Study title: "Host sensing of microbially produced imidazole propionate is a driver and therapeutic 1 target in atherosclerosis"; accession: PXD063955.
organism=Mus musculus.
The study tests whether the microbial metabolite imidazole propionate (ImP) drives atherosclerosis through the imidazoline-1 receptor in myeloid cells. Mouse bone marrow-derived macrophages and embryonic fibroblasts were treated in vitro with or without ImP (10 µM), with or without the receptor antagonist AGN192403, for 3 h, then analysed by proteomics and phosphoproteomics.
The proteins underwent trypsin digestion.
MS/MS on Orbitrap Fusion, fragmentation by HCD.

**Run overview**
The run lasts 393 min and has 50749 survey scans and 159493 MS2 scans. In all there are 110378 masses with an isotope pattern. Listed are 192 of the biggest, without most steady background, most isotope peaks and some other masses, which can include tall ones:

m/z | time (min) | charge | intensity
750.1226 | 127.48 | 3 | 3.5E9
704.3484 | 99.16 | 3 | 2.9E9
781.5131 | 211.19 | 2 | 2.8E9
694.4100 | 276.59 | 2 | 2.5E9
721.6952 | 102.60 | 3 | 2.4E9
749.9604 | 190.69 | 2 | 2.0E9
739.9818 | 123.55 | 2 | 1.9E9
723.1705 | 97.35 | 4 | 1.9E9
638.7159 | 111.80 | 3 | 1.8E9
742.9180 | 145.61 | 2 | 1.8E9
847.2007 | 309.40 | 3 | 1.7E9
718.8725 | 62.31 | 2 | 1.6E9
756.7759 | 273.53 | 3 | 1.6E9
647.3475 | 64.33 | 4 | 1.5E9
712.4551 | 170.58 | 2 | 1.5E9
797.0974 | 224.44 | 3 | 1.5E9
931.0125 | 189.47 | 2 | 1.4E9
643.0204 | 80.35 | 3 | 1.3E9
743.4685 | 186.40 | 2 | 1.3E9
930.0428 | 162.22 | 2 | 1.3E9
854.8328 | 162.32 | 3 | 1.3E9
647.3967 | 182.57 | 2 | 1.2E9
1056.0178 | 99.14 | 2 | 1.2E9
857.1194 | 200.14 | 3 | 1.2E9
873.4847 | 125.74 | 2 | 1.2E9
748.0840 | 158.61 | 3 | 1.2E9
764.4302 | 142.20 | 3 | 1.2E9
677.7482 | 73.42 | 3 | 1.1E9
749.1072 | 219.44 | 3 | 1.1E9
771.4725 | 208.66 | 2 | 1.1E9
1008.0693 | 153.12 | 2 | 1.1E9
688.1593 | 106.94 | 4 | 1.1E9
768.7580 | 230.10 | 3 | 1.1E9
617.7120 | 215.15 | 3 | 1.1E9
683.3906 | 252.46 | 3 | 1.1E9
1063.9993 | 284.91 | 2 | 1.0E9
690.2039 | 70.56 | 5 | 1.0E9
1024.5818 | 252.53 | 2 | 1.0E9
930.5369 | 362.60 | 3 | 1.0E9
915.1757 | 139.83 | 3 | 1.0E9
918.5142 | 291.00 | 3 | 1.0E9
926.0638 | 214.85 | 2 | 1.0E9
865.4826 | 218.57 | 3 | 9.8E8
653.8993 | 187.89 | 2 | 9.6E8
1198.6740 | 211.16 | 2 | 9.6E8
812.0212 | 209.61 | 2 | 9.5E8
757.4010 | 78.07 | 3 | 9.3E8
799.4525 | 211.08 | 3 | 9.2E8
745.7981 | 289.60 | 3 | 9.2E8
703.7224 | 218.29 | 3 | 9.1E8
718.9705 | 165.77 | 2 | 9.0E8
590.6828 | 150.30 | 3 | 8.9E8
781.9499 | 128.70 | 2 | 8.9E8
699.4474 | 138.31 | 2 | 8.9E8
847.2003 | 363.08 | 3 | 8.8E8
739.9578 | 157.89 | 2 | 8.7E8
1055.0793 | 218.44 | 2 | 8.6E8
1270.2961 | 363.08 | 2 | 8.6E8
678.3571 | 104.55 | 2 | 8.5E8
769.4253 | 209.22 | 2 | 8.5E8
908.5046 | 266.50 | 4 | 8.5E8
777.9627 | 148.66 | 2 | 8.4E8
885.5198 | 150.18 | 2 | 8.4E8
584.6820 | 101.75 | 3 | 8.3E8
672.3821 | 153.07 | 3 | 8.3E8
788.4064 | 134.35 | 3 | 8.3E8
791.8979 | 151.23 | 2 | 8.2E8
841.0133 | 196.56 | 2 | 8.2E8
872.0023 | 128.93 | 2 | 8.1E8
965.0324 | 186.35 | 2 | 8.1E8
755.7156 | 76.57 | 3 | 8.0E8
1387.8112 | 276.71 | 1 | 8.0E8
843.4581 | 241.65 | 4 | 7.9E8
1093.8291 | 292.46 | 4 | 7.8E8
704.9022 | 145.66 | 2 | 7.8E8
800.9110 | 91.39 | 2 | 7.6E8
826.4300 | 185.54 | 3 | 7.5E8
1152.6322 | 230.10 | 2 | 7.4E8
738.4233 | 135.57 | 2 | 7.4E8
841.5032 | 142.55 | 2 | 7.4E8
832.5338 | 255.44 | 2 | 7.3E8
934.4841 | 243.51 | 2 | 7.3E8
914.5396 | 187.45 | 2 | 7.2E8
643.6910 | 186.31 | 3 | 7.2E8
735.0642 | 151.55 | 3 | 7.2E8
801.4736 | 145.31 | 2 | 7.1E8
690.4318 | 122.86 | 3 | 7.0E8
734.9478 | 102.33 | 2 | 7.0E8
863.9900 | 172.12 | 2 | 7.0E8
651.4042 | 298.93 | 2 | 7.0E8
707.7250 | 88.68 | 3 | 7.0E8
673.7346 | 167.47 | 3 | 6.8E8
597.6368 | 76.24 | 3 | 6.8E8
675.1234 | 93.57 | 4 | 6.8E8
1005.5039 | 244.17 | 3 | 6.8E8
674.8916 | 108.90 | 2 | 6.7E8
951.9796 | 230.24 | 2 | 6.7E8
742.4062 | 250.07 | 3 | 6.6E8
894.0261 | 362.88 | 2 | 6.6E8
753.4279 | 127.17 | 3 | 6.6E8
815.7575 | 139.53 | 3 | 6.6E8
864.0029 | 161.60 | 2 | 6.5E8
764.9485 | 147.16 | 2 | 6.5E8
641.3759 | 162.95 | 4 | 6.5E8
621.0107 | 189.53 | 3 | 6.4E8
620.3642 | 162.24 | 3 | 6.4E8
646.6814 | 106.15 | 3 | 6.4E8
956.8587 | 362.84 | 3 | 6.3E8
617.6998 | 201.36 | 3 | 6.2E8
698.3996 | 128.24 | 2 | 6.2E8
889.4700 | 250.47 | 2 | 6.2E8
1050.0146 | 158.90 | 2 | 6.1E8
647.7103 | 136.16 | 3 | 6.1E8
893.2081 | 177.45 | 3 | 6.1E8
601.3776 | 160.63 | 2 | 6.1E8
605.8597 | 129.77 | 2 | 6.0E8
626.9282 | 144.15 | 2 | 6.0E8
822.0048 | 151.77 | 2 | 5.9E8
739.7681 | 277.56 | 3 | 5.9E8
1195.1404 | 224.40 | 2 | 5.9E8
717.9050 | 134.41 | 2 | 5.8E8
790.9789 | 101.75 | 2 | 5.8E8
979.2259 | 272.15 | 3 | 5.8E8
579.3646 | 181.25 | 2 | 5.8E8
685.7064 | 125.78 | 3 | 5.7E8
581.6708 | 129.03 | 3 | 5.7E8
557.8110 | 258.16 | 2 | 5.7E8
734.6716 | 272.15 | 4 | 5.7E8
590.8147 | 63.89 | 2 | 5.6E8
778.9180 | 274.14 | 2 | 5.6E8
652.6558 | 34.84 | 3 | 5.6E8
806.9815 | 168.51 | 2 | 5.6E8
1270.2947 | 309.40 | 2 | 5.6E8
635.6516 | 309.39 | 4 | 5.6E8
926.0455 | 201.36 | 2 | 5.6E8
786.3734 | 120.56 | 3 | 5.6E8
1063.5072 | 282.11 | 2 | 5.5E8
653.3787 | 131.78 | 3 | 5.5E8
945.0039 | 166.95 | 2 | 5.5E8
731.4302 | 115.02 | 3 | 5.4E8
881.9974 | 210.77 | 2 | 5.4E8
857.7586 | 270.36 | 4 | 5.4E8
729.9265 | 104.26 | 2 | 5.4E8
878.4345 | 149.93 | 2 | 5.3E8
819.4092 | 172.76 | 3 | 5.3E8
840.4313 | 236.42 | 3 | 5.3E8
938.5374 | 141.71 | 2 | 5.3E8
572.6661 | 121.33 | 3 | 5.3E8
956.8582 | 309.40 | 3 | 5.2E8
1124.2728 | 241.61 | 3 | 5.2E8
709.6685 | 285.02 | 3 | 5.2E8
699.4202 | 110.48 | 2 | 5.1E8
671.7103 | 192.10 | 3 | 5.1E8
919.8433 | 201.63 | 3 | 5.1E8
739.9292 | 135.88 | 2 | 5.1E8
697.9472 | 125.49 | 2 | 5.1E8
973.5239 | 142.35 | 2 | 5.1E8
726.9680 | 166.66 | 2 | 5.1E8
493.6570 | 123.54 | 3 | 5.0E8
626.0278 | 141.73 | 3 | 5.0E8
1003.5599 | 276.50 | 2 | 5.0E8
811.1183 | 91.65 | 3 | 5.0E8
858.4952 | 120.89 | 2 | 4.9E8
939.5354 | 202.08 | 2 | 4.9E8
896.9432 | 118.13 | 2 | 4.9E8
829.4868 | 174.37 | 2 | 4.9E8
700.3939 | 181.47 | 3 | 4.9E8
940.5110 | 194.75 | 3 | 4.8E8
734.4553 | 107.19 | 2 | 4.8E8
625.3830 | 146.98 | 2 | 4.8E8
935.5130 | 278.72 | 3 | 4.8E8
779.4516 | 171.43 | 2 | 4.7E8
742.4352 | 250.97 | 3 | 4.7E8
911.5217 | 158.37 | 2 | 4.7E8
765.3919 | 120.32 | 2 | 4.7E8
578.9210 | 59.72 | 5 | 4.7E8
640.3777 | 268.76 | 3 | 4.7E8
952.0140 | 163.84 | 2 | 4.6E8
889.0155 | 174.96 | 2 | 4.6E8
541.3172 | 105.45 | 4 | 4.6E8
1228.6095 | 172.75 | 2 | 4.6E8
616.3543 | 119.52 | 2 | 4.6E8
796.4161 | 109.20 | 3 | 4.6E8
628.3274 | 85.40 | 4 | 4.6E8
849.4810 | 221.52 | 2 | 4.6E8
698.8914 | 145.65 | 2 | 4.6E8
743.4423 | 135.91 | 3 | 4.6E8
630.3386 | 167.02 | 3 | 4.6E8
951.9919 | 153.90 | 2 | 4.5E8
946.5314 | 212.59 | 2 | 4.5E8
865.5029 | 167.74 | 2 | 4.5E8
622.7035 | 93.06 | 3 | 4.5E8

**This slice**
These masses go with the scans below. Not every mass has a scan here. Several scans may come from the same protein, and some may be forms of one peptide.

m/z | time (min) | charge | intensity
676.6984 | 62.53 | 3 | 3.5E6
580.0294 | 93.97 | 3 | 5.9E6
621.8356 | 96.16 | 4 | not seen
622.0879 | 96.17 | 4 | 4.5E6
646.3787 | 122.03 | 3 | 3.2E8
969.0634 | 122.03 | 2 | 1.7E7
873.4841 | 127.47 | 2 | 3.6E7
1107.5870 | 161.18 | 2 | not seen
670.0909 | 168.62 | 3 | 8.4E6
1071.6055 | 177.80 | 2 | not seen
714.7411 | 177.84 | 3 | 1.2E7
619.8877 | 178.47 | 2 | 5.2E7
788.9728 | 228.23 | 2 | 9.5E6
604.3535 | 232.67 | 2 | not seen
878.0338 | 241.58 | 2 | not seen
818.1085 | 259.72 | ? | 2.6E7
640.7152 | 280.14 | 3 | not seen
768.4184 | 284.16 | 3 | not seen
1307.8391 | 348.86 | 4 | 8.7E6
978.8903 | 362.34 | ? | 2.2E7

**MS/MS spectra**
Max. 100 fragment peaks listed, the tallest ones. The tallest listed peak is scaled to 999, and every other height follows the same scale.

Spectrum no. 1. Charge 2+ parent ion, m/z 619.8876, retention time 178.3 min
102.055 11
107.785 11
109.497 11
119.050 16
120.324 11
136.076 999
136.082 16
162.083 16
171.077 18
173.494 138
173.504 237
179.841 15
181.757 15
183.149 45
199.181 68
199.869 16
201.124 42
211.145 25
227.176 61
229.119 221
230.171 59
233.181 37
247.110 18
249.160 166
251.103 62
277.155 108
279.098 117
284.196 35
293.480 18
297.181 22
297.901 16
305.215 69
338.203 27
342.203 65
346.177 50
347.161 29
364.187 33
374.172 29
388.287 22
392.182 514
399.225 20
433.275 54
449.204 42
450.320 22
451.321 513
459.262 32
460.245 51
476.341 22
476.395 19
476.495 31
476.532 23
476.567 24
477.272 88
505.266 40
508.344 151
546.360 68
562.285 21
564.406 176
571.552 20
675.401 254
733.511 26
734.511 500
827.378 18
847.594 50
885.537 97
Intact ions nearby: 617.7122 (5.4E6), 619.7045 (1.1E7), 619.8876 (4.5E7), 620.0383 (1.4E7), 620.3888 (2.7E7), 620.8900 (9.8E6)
Suggested sequence: LDYILGLK(tmtpro)
Confidence: probable, 95%
What each peak is:
136.08,imm. Y
392.18,b3
451.32,y1
734.51,y4
229.12,b2
564.41,y2
249.16,internal YI-28
279.10,internal DY
277.16,internal YI
477.27,a4
305.22,intact tag
199.18,internal IL-28
251.10,internal DY-28
227.18,internal IL
847.59,y5
201.12,a2
505.27,b4
284.20,internal ILG
364.19,a3
374.17,b3-18

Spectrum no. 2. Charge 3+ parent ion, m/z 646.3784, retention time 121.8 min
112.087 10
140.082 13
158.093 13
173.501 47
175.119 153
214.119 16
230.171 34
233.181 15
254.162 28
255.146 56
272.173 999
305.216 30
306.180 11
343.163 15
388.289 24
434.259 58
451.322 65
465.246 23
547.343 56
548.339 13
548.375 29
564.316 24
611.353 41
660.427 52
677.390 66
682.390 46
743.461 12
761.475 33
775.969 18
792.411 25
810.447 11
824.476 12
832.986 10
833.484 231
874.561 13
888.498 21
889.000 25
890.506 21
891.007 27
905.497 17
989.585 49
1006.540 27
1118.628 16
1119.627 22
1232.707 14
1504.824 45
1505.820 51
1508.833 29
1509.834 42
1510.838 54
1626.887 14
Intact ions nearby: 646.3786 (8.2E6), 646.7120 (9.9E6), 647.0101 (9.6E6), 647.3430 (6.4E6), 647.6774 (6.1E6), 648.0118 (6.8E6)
Suggested sequence: (tmtpro)-ELLTLDEK(tmtpro)DPR
Confidence: confident, 99%
What each peak is:
272.17,y2
833.48,b9^2
175.12,y1
434.26,b1
547.34,b2
255.15,y2-17
660.43,b3
989.59,b6
761.48,b4
305.22,intact tag
254.16,y2-18
792.41,internal DEK(tmtpro)D
1119.63,b7 iso1
775.97,b8^2
1118.63,b7
874.56,b5
158.09,y1-17
548.34,internal K(tmtpro)D
743.46,b4-18
824.48,b9-18^2
112.09,imm. R-17

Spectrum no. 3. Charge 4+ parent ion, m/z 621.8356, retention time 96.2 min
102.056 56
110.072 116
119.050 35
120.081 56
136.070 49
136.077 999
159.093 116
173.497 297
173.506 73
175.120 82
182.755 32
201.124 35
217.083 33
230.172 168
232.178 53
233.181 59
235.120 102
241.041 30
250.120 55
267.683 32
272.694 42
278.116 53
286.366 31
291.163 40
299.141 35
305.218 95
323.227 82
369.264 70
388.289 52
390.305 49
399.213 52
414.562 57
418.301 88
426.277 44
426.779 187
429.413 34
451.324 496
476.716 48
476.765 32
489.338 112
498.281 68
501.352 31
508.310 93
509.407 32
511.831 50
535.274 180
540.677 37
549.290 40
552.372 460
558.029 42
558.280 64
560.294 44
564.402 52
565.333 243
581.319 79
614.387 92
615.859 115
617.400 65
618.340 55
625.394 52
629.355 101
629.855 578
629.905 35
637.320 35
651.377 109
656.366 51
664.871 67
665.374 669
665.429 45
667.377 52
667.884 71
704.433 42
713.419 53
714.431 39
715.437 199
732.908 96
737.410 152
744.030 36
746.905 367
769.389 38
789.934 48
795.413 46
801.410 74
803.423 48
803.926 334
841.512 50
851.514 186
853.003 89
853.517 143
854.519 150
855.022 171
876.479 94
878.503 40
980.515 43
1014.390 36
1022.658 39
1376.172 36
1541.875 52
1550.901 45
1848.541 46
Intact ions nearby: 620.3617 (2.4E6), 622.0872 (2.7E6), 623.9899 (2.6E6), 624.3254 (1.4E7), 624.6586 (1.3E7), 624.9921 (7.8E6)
Suggested sequence: (tmtpro)-K(tmtpro)DYNEAYNYYTK(tmtpro)
Confidence: confident, 99%
What each peak is:
136.08,imm. Y
665.37,b6^2
629.86,b5^2
451.32,y1
552.37,y2
746.91,b7^2
803.93,b8^2
565.33,b4^2
715.44,y3
426.78,b2^2
305.22,intact tag
508.31,b3^2
369.26,b1^2
102.06,imm. E
250.12,internal YN-28
278.12,internal YN
656.37,b6-18^2
795.41,b8-17^2
878.50,y4
267.68,y2-18^2

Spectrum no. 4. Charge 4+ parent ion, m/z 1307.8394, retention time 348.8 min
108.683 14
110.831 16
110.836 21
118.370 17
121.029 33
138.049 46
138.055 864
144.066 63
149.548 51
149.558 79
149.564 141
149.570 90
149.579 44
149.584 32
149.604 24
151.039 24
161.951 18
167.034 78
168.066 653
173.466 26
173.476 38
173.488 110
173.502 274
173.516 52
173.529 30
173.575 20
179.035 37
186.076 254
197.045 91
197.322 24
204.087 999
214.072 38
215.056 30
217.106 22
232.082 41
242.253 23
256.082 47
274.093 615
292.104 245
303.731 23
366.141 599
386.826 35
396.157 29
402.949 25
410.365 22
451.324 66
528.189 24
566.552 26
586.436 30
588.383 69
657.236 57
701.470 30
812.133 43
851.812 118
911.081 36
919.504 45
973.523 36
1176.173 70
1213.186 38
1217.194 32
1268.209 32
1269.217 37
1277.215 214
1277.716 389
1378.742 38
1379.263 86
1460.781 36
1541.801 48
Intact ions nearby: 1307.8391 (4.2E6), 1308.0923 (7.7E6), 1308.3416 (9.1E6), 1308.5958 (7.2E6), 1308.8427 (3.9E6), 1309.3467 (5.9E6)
Suggested sequence: no reliable match

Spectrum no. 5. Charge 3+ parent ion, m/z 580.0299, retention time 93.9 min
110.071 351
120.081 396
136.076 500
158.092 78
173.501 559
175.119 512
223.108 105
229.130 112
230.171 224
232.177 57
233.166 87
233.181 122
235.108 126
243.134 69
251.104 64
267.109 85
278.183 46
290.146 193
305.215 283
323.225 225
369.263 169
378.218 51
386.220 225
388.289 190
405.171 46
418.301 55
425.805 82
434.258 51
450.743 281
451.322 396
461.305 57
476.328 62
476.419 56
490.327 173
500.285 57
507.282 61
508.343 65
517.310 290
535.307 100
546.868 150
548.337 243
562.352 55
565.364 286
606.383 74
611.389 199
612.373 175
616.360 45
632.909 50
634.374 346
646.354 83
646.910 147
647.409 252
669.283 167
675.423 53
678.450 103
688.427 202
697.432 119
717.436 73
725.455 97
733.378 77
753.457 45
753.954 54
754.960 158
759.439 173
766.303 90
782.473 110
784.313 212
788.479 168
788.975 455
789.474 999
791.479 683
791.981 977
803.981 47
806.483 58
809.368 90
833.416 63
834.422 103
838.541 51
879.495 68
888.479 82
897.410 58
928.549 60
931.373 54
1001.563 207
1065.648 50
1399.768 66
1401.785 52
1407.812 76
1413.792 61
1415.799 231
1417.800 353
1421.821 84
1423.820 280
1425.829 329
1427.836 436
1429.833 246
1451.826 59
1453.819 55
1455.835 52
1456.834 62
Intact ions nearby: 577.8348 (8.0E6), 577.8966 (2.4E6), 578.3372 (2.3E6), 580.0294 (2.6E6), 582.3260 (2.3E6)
Suggested sequence: (tmtpro)-K(tmtpro)LELEATVAR
Confidence: confident, 99%
What each peak is:
175.12,y1
517.31,y5
305.22,intact tag
1001.56,y9
688.43,b7-18^2
611.39,b5^2
759.44,y7
490.33,b3^2
369.26,b1^2
546.87,b4^2
646.91,b6^2
697.43,b7^2
229.13,y2-17
646.35,y6
888.48,y8
425.81,b2^2
158.09,y1-17
500.29,y5-17

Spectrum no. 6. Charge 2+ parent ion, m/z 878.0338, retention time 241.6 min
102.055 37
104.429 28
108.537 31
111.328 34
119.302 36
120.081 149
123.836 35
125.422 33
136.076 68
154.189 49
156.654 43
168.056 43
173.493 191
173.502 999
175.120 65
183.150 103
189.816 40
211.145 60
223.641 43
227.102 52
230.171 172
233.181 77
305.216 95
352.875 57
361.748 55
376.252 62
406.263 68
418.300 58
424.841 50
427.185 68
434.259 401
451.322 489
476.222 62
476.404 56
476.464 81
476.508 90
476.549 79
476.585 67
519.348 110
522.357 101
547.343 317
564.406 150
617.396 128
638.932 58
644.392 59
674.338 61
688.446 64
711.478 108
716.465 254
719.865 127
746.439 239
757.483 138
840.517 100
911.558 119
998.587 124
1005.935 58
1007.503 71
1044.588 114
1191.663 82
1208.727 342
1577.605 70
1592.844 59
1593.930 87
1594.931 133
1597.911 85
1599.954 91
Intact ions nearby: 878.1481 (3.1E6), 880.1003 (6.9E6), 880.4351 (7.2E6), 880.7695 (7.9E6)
Suggested sequence: (tmtpro)-ELPLSAEFLK(tmtpro)
Confidence: confident, 99%
What each peak is:
451.32,y1
434.26,b1
1208.73,y8
547.34,b2
564.41,y2
120.08,imm. F
757.48,b4
998.59,y6
911.56,y5
1044.59,b7
519.35,a2
711.48,y3
840.52,y4
305.22,intact tag
1191.66,b8
406.26,a1
644.39,b3
102.06,imm. E

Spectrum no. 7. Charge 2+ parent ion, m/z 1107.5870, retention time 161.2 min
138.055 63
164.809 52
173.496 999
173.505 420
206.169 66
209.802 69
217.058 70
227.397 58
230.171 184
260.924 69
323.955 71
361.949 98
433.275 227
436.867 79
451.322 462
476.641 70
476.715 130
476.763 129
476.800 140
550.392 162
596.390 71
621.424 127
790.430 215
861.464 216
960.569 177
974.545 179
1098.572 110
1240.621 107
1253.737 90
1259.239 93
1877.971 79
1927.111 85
Suggested sequence: (tmtpro)-QLEDAIEDC(cam)TNAVK(tmtpro)
Confidence: confident, 99%
What each peak is:
451.32,y1
433.28,b1
861.46,b5
790.43,b4
974.55,b6
550.39,y2
621.42,y3
1098.57,parent-18^2
1240.62,y8

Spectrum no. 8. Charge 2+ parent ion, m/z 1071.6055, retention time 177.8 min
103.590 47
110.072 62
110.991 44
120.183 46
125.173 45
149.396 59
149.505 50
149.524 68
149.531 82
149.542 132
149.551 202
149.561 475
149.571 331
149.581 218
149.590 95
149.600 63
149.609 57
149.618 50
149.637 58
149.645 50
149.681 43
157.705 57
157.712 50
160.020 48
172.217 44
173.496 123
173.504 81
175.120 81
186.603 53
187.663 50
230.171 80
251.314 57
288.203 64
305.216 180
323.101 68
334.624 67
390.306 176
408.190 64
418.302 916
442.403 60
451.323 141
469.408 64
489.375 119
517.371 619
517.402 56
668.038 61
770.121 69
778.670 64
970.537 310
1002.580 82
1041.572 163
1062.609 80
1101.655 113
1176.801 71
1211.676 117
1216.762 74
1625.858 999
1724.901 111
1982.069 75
Suggested sequence: (tmtpro)-LVPTSEAVAPQSQELLR
Confidence: confident, 99%
What each peak is:
1625.86,y15
418.30,b1
517.37,b2
970.54,y8
305.22,intact tag
390.31,a1
1041.57,y9
489.38,a2
1211.68,y11
1101.66,b8
1724.90,y16
1002.58,b7
175.12,y1
1062.61,parent-18^2
288.20,y2

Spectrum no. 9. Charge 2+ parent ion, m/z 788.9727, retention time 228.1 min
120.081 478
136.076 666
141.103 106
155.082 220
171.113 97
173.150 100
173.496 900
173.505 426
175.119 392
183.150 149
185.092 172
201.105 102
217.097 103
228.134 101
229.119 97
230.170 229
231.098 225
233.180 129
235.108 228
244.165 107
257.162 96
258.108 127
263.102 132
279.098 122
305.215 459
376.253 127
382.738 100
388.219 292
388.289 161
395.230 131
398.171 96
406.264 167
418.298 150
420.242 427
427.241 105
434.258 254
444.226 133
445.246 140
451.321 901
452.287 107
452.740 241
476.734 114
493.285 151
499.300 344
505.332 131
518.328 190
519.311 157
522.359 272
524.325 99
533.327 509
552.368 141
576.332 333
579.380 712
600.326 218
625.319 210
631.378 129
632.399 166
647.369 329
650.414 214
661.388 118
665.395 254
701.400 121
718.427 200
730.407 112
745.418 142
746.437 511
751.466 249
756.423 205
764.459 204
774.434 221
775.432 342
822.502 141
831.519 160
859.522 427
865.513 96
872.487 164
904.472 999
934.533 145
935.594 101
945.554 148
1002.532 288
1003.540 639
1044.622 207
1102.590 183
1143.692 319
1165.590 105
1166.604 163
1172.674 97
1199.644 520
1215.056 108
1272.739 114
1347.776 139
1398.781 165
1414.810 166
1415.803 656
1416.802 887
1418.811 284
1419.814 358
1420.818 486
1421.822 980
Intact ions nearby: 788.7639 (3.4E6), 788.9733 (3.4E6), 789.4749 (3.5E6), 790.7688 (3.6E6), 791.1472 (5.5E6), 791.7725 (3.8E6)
Suggested sequence: (tmtpro)-Q(deam)VVNIPSFIVR
Confidence: confident, 99%
What each peak is:
746.44,b4
533.33,b2
120.08,imm. F
305.22,intact tag
859.52,b5
175.12,y1
1143.69,y10
434.26,b1
1044.62,y9
718.43,y6
406.26,a1
632.40,b3
945.55,y8
505.33,a2
701.40,y6-17
1172.67,b8-18
257.16,y2-17

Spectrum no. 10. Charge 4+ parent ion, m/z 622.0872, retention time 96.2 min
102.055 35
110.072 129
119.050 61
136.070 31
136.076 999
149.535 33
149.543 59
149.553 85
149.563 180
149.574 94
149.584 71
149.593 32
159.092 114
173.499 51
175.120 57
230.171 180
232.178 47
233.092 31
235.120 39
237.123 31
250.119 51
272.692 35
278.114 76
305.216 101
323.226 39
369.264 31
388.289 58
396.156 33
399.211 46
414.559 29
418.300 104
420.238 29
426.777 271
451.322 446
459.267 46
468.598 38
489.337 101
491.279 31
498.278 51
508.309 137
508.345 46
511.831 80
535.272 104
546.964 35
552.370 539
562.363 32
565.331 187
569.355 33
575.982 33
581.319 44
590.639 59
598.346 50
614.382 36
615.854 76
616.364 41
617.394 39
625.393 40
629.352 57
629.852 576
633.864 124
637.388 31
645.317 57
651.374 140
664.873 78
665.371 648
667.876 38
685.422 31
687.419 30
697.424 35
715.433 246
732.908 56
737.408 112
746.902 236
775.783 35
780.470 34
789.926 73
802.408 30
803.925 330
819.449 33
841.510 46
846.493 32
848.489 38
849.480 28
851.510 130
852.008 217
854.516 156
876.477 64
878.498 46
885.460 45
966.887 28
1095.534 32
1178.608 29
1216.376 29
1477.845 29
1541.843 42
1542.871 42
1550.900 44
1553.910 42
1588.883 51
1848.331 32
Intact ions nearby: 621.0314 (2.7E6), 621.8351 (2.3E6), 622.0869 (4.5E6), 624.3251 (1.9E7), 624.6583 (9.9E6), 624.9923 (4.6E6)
Suggested sequence: (tmtpro)-K(tmtpro)DYNEAYNYYTK(tmtpro) picked at isotope +1
Confidence: confident, 99%
What each peak is:
136.08,imm. Y
665.37,b6^2
629.85,b5^2
552.37,y2
451.32,y1
803.93,b8^2
426.78,b2^2
715.43,y3
746.90,b7^2
565.33,b4^2
508.31,b3^2
305.22,intact tag
278.11,internal YN
250.12,internal YN-28
878.50,y4
885.46,b9^2
697.42,y3-18
102.06,imm. E
369.26,b1^2

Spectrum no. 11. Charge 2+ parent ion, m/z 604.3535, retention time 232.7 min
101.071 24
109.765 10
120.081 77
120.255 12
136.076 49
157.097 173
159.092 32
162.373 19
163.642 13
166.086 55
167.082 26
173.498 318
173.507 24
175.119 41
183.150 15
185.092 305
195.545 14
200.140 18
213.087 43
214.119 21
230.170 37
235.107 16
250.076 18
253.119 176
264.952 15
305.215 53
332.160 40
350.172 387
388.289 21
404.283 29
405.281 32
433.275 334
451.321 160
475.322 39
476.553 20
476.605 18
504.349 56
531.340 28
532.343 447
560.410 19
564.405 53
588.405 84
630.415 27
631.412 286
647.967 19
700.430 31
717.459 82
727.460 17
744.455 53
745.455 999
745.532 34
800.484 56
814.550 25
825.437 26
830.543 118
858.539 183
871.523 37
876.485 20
Suggested sequence: (tmtpro)-QVVNIPSF
Confidence: confident, 99%
What each peak is:
745.46,b4
532.34,b2
350.17,y3
433.28,b1
185.09,internal PS
631.41,b3
858.54,b5
253.12,y2
157.10,internal PS-28
830.54,a5
717.46,a4
120.08,imm. F
504.35,a2
166.09,y1
305.22,intact tag
332.16,y3-18
405.28,a1
167.08,internal PS-18
101.07,imm. Q
214.12,internal VN
235.11,y2-18

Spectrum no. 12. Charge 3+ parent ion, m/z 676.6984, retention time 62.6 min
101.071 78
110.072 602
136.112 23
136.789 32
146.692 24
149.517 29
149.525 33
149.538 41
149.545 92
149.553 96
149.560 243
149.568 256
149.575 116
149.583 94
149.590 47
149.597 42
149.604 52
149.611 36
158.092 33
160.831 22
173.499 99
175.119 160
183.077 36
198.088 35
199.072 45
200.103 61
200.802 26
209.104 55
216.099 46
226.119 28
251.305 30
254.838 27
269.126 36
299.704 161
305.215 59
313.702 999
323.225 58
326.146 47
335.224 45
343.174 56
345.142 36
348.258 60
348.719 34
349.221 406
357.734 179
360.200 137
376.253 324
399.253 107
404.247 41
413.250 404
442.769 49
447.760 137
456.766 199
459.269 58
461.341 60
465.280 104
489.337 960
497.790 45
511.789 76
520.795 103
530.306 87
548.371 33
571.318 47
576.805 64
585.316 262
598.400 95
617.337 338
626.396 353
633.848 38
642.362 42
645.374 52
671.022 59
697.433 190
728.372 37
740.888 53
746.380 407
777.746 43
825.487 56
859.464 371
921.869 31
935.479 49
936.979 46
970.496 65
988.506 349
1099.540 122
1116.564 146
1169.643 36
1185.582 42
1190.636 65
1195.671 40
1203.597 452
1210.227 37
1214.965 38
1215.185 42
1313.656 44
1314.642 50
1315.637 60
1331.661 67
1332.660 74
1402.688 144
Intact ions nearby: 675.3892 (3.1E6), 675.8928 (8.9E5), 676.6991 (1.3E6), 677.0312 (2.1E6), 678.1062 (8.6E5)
Suggested sequence: (tmtpro)-ALHAQSQELESAVGQR
Confidence: confident, 99%
What each peak is:
313.70,b3^2
489.34,b2
110.07,imm. H
1203.60,y11
746.38,y7
349.22,b4^2
413.25,b5^2
859.46,y8
626.40,b3
988.51,y9
617.34,y6
376.25,b1
585.32,b8^2
456.77,b6^2
697.43,b4
175.12,y1
1116.56,y10
1402.69,y13
447.76,b6-18^2
360.20,y3
1099.54,y10-17
520.80,b7^2
598.40,a3
530.31,y5
101.07,imm. Q
511.79,b7-18^2
1332.66,y12 iso1
1331.66,y12
970.50,y9-18
576.81,b8-17^2
200.10,internal AQ
348.26,a1
461.34,a2
1315.64,y12-17 iso1
671.02,parent-17^3
305.22,intact tag
459.27,y4
825.49,b5
343.17,y3-17
209.10,internal HA
740.89,b11-18^2
1314.64,y12-17
216.10,internal QS
1313.66,y12-18
1185.58,y11-18
404.25,b5-18^2
728.37,y7-18
345.14,internal SQE
198.09,internal QS-18
158.09,y1-17

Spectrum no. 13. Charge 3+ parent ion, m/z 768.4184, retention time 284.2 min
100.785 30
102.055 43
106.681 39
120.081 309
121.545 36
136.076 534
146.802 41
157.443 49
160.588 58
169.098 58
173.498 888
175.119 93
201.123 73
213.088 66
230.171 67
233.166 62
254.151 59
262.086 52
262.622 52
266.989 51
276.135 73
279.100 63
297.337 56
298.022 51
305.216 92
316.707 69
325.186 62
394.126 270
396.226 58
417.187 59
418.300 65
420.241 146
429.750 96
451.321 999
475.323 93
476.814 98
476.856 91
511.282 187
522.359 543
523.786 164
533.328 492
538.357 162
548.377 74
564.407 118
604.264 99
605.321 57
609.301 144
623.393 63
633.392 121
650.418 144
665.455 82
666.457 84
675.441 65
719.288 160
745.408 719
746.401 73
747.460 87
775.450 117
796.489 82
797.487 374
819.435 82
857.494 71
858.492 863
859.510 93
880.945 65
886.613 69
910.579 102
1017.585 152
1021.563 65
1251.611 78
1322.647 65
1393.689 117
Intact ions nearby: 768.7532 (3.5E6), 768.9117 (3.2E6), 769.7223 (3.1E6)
Suggested sequence: (tmtpro)-DIPDLYDDAAIFQAK(tmtpro)
Confidence: confident, 99%
What each peak is:
451.32,y1
858.49,b5
745.41,b4
522.36,y2
136.08,imm. Y
533.33,b2
797.49,y4
120.08,imm. F
394.13,internal YDD
719.29,internal PDLYDD
420.24,b1
650.42,y3
633.39,y3-17
1393.69,b10
910.58,y5
604.26,internal PDLYD
305.22,intact tag
1251.61,b8
276.14,internal FQ
213.09,internal PD
1021.56,b6
1322.65,b9
279.10,internal YD

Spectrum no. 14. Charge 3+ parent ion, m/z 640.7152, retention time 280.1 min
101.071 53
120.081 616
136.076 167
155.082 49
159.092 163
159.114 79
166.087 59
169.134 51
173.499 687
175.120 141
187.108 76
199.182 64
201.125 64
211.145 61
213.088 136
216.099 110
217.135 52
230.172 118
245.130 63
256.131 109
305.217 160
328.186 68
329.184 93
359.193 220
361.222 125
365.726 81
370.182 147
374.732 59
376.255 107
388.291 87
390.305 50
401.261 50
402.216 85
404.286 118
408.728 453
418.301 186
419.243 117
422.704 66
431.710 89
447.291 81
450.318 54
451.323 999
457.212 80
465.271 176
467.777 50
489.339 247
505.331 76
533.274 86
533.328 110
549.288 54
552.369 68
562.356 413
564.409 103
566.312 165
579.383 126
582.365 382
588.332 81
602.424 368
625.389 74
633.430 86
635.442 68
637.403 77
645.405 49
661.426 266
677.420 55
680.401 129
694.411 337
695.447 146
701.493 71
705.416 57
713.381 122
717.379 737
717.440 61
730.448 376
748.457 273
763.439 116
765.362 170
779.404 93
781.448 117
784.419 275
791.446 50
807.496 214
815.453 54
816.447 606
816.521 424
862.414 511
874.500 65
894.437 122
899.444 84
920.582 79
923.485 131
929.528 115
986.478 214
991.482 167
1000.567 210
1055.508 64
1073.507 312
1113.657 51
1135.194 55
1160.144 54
Suggested sequence: (tmtpro)-GPEEVLALIDQK(tmtpro)
Confidence: confident, 99%
What each peak is:
451.32,y1
717.38,b4
816.45,b5
562.36,y2-17
694.41,y3
807.50,y4
1000.57,b7
305.22,intact tag
579.38,y2
929.53,b6
588.33,b3
920.58,y5
101.07,imm. Q
1113.66,b8

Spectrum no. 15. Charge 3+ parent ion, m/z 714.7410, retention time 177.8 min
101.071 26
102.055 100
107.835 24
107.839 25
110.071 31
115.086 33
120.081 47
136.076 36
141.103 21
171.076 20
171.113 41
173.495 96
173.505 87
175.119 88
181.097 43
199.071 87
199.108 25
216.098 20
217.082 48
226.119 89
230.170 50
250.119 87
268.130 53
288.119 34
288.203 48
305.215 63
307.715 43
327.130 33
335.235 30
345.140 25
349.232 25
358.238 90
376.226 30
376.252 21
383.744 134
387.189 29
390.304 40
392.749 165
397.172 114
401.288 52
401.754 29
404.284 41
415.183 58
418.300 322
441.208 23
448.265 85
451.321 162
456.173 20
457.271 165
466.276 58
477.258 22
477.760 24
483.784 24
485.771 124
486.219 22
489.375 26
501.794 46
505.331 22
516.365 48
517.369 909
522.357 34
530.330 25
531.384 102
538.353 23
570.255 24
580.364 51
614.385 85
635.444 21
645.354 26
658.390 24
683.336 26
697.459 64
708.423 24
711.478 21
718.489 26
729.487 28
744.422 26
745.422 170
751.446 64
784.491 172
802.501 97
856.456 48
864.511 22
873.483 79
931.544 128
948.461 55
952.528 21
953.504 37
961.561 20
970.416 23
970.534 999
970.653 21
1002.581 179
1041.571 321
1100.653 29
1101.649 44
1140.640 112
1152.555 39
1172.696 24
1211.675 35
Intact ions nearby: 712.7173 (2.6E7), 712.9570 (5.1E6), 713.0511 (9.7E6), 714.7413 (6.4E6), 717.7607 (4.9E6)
The same neutral mass as scan 8, at another charge and at about the same time. The peaks in common include that scan's b2, b7, b8, y1, y2, y8, y9 and y11.
Suggested sequence: (tmtpro)-LVPTSEAVAPQSQELLR
Confidence: confident, 99%
What each peak is:
970.53,y8
517.37,b2
418.30,b1
1041.57,y9
1002.58,b7
784.49,b5-18
745.42,y6
931.54,b6
485.77,y8^2
1140.64,y10
102.06,imm. E
802.50,b5
226.12,internal PQ
175.12,y1
199.07,internal SE-18
873.48,y7
697.46,b4-18
305.22,intact tag
415.18,internal PTSE
401.29,y3
856.46,y7-17
217.08,internal SE
288.20,y2
1101.65,b8
181.10,internal PT-18
171.11,internal AV
390.30,a1
953.50,y8-17
1211.68,y11
288.12,internal SEA
327.13,internal SQE-18
387.19,internal SEAV
101.07,imm. Q
489.38,a2
683.34,internal PQSQEL
199.11,internal PT
345.14,internal SQE
530.33,y4
1172.70,b9
658.39,y5
570.26,internal PQSQE
477.76,y8-17^2 iso1
441.21,internal PQSQ
477.26,y8-17^2
486.22,internal PTSEA
952.53,y8-18
216.10,internal QS

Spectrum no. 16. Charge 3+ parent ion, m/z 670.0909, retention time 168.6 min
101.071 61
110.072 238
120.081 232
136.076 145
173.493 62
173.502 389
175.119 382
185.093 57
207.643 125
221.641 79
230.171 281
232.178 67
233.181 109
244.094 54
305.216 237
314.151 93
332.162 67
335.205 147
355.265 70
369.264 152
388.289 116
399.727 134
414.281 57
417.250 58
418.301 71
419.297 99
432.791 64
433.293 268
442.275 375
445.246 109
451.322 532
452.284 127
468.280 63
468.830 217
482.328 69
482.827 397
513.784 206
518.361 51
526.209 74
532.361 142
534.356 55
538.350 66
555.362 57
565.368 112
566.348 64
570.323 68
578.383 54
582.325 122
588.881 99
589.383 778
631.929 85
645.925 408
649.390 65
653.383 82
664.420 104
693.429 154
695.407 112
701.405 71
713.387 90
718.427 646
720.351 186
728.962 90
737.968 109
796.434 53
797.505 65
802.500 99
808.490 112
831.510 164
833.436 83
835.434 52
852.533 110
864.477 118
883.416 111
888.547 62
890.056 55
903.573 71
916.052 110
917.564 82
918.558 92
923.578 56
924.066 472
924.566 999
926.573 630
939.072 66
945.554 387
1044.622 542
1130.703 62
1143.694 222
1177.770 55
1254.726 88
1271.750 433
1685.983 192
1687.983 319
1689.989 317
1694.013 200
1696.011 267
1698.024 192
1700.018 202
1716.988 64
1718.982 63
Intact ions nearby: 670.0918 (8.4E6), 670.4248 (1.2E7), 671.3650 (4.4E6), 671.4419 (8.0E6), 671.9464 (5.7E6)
Relative to scan 9, this peptide measures about 431.32 Da heavier. Recurring here: that scan's y1, y6, y8, y9 and y10.
Suggested sequence: (tmtpro)-K(tmtpro)QVVNIPSFIVR
Confidence: confident, 99%
What each peak is:
589.38,b5^2
718.43,y6
1044.62,y9
1271.75,y11
645.93,b6^2
482.83,b3^2
945.55,y8
175.12,y1
433.29,b2^2
305.22,intact tag
120.08,imm. F
1143.69,y10
831.51,y7
369.26,b1^2
532.36,b4^2
737.97,b8^2
445.25,internal IPSF
664.42,parent-17^3
802.50,b9-18^2
314.15,internal PSF-18
728.96,b8-18^2
1254.73,y11-17
701.41,y6-17
332.16,internal PSF
101.07,imm. Q

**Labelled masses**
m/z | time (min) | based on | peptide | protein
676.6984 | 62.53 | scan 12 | (tmtpro)-ALHAQSQELESAVGQR | Haus5
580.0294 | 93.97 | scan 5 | (tmtpro)-K(tmtpro)LELEATVAR | Haus5
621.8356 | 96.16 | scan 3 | (tmtpro)-K(tmtpro)DYNEAYNYYTK(tmtpro) | Dnajc7
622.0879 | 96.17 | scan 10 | (tmtpro)-K(tmtpro)DYNEAYNYYTK(tmtpro) picked at isotope +1 | Dnajc7
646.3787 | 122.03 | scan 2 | (tmtpro)-ELLTLDEK(tmtpro)DPR | Rps9
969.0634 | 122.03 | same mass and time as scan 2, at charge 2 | (tmtpro)-ELLTLDEK(tmtpro)DPR | Rps9
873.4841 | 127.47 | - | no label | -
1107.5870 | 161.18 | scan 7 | (tmtpro)-QLEDAIEDC(cam)TNAVK(tmtpro) | Dnajc7
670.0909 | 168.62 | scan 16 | (tmtpro)-K(tmtpro)QVVNIPSFIVR | Rps9
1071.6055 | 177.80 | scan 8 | (tmtpro)-LVPTSEAVAPQSQELLR | Haus5
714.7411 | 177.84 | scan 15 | (tmtpro)-LVPTSEAVAPQSQELLR | Haus5
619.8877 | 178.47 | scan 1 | LDYILGLK(tmtpro) | Rps9
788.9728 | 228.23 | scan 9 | (tmtpro)-Q(deam)VVNIPSFIVR | Rps9
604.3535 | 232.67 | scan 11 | (tmtpro)-QVVNIPSF | Rps9
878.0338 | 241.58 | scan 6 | (tmtpro)-ELPLSAEFLK(tmtpro) | Thada
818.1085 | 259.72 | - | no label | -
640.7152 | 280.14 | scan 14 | (tmtpro)-GPEEVLALIDQK(tmtpro) | Haus5
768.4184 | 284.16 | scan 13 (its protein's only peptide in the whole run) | (tmtpro)-DIPDLYDDAAIFQAK(tmtpro) | Sqle (rests on one peptide)
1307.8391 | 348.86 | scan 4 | no label | -
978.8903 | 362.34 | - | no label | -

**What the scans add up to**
- Scans 1, 2, 9, 11 and 16: 5 peptides of Small ribosomal subunit protein uS4 (Rps9, Q6ZWN5). These scans cover residues 59-69, 94-101 and 139-150 of its 194 residues.
- Scans 3, 7 and 10: 2 peptides of DnaJ homolog subfamily C member 7 (Dnajc7, Q9QYI3). These scans cover residues 42-53 and 309-322 of its 494 residues.
- Scans 5, 8, 12, 14 and 15: 4 peptides of HAUS augmin-like complex subunit 5 (Haus5, Q9D786). These scans cover residues 77-86, 357-372 and 417-445 of its 619 residues.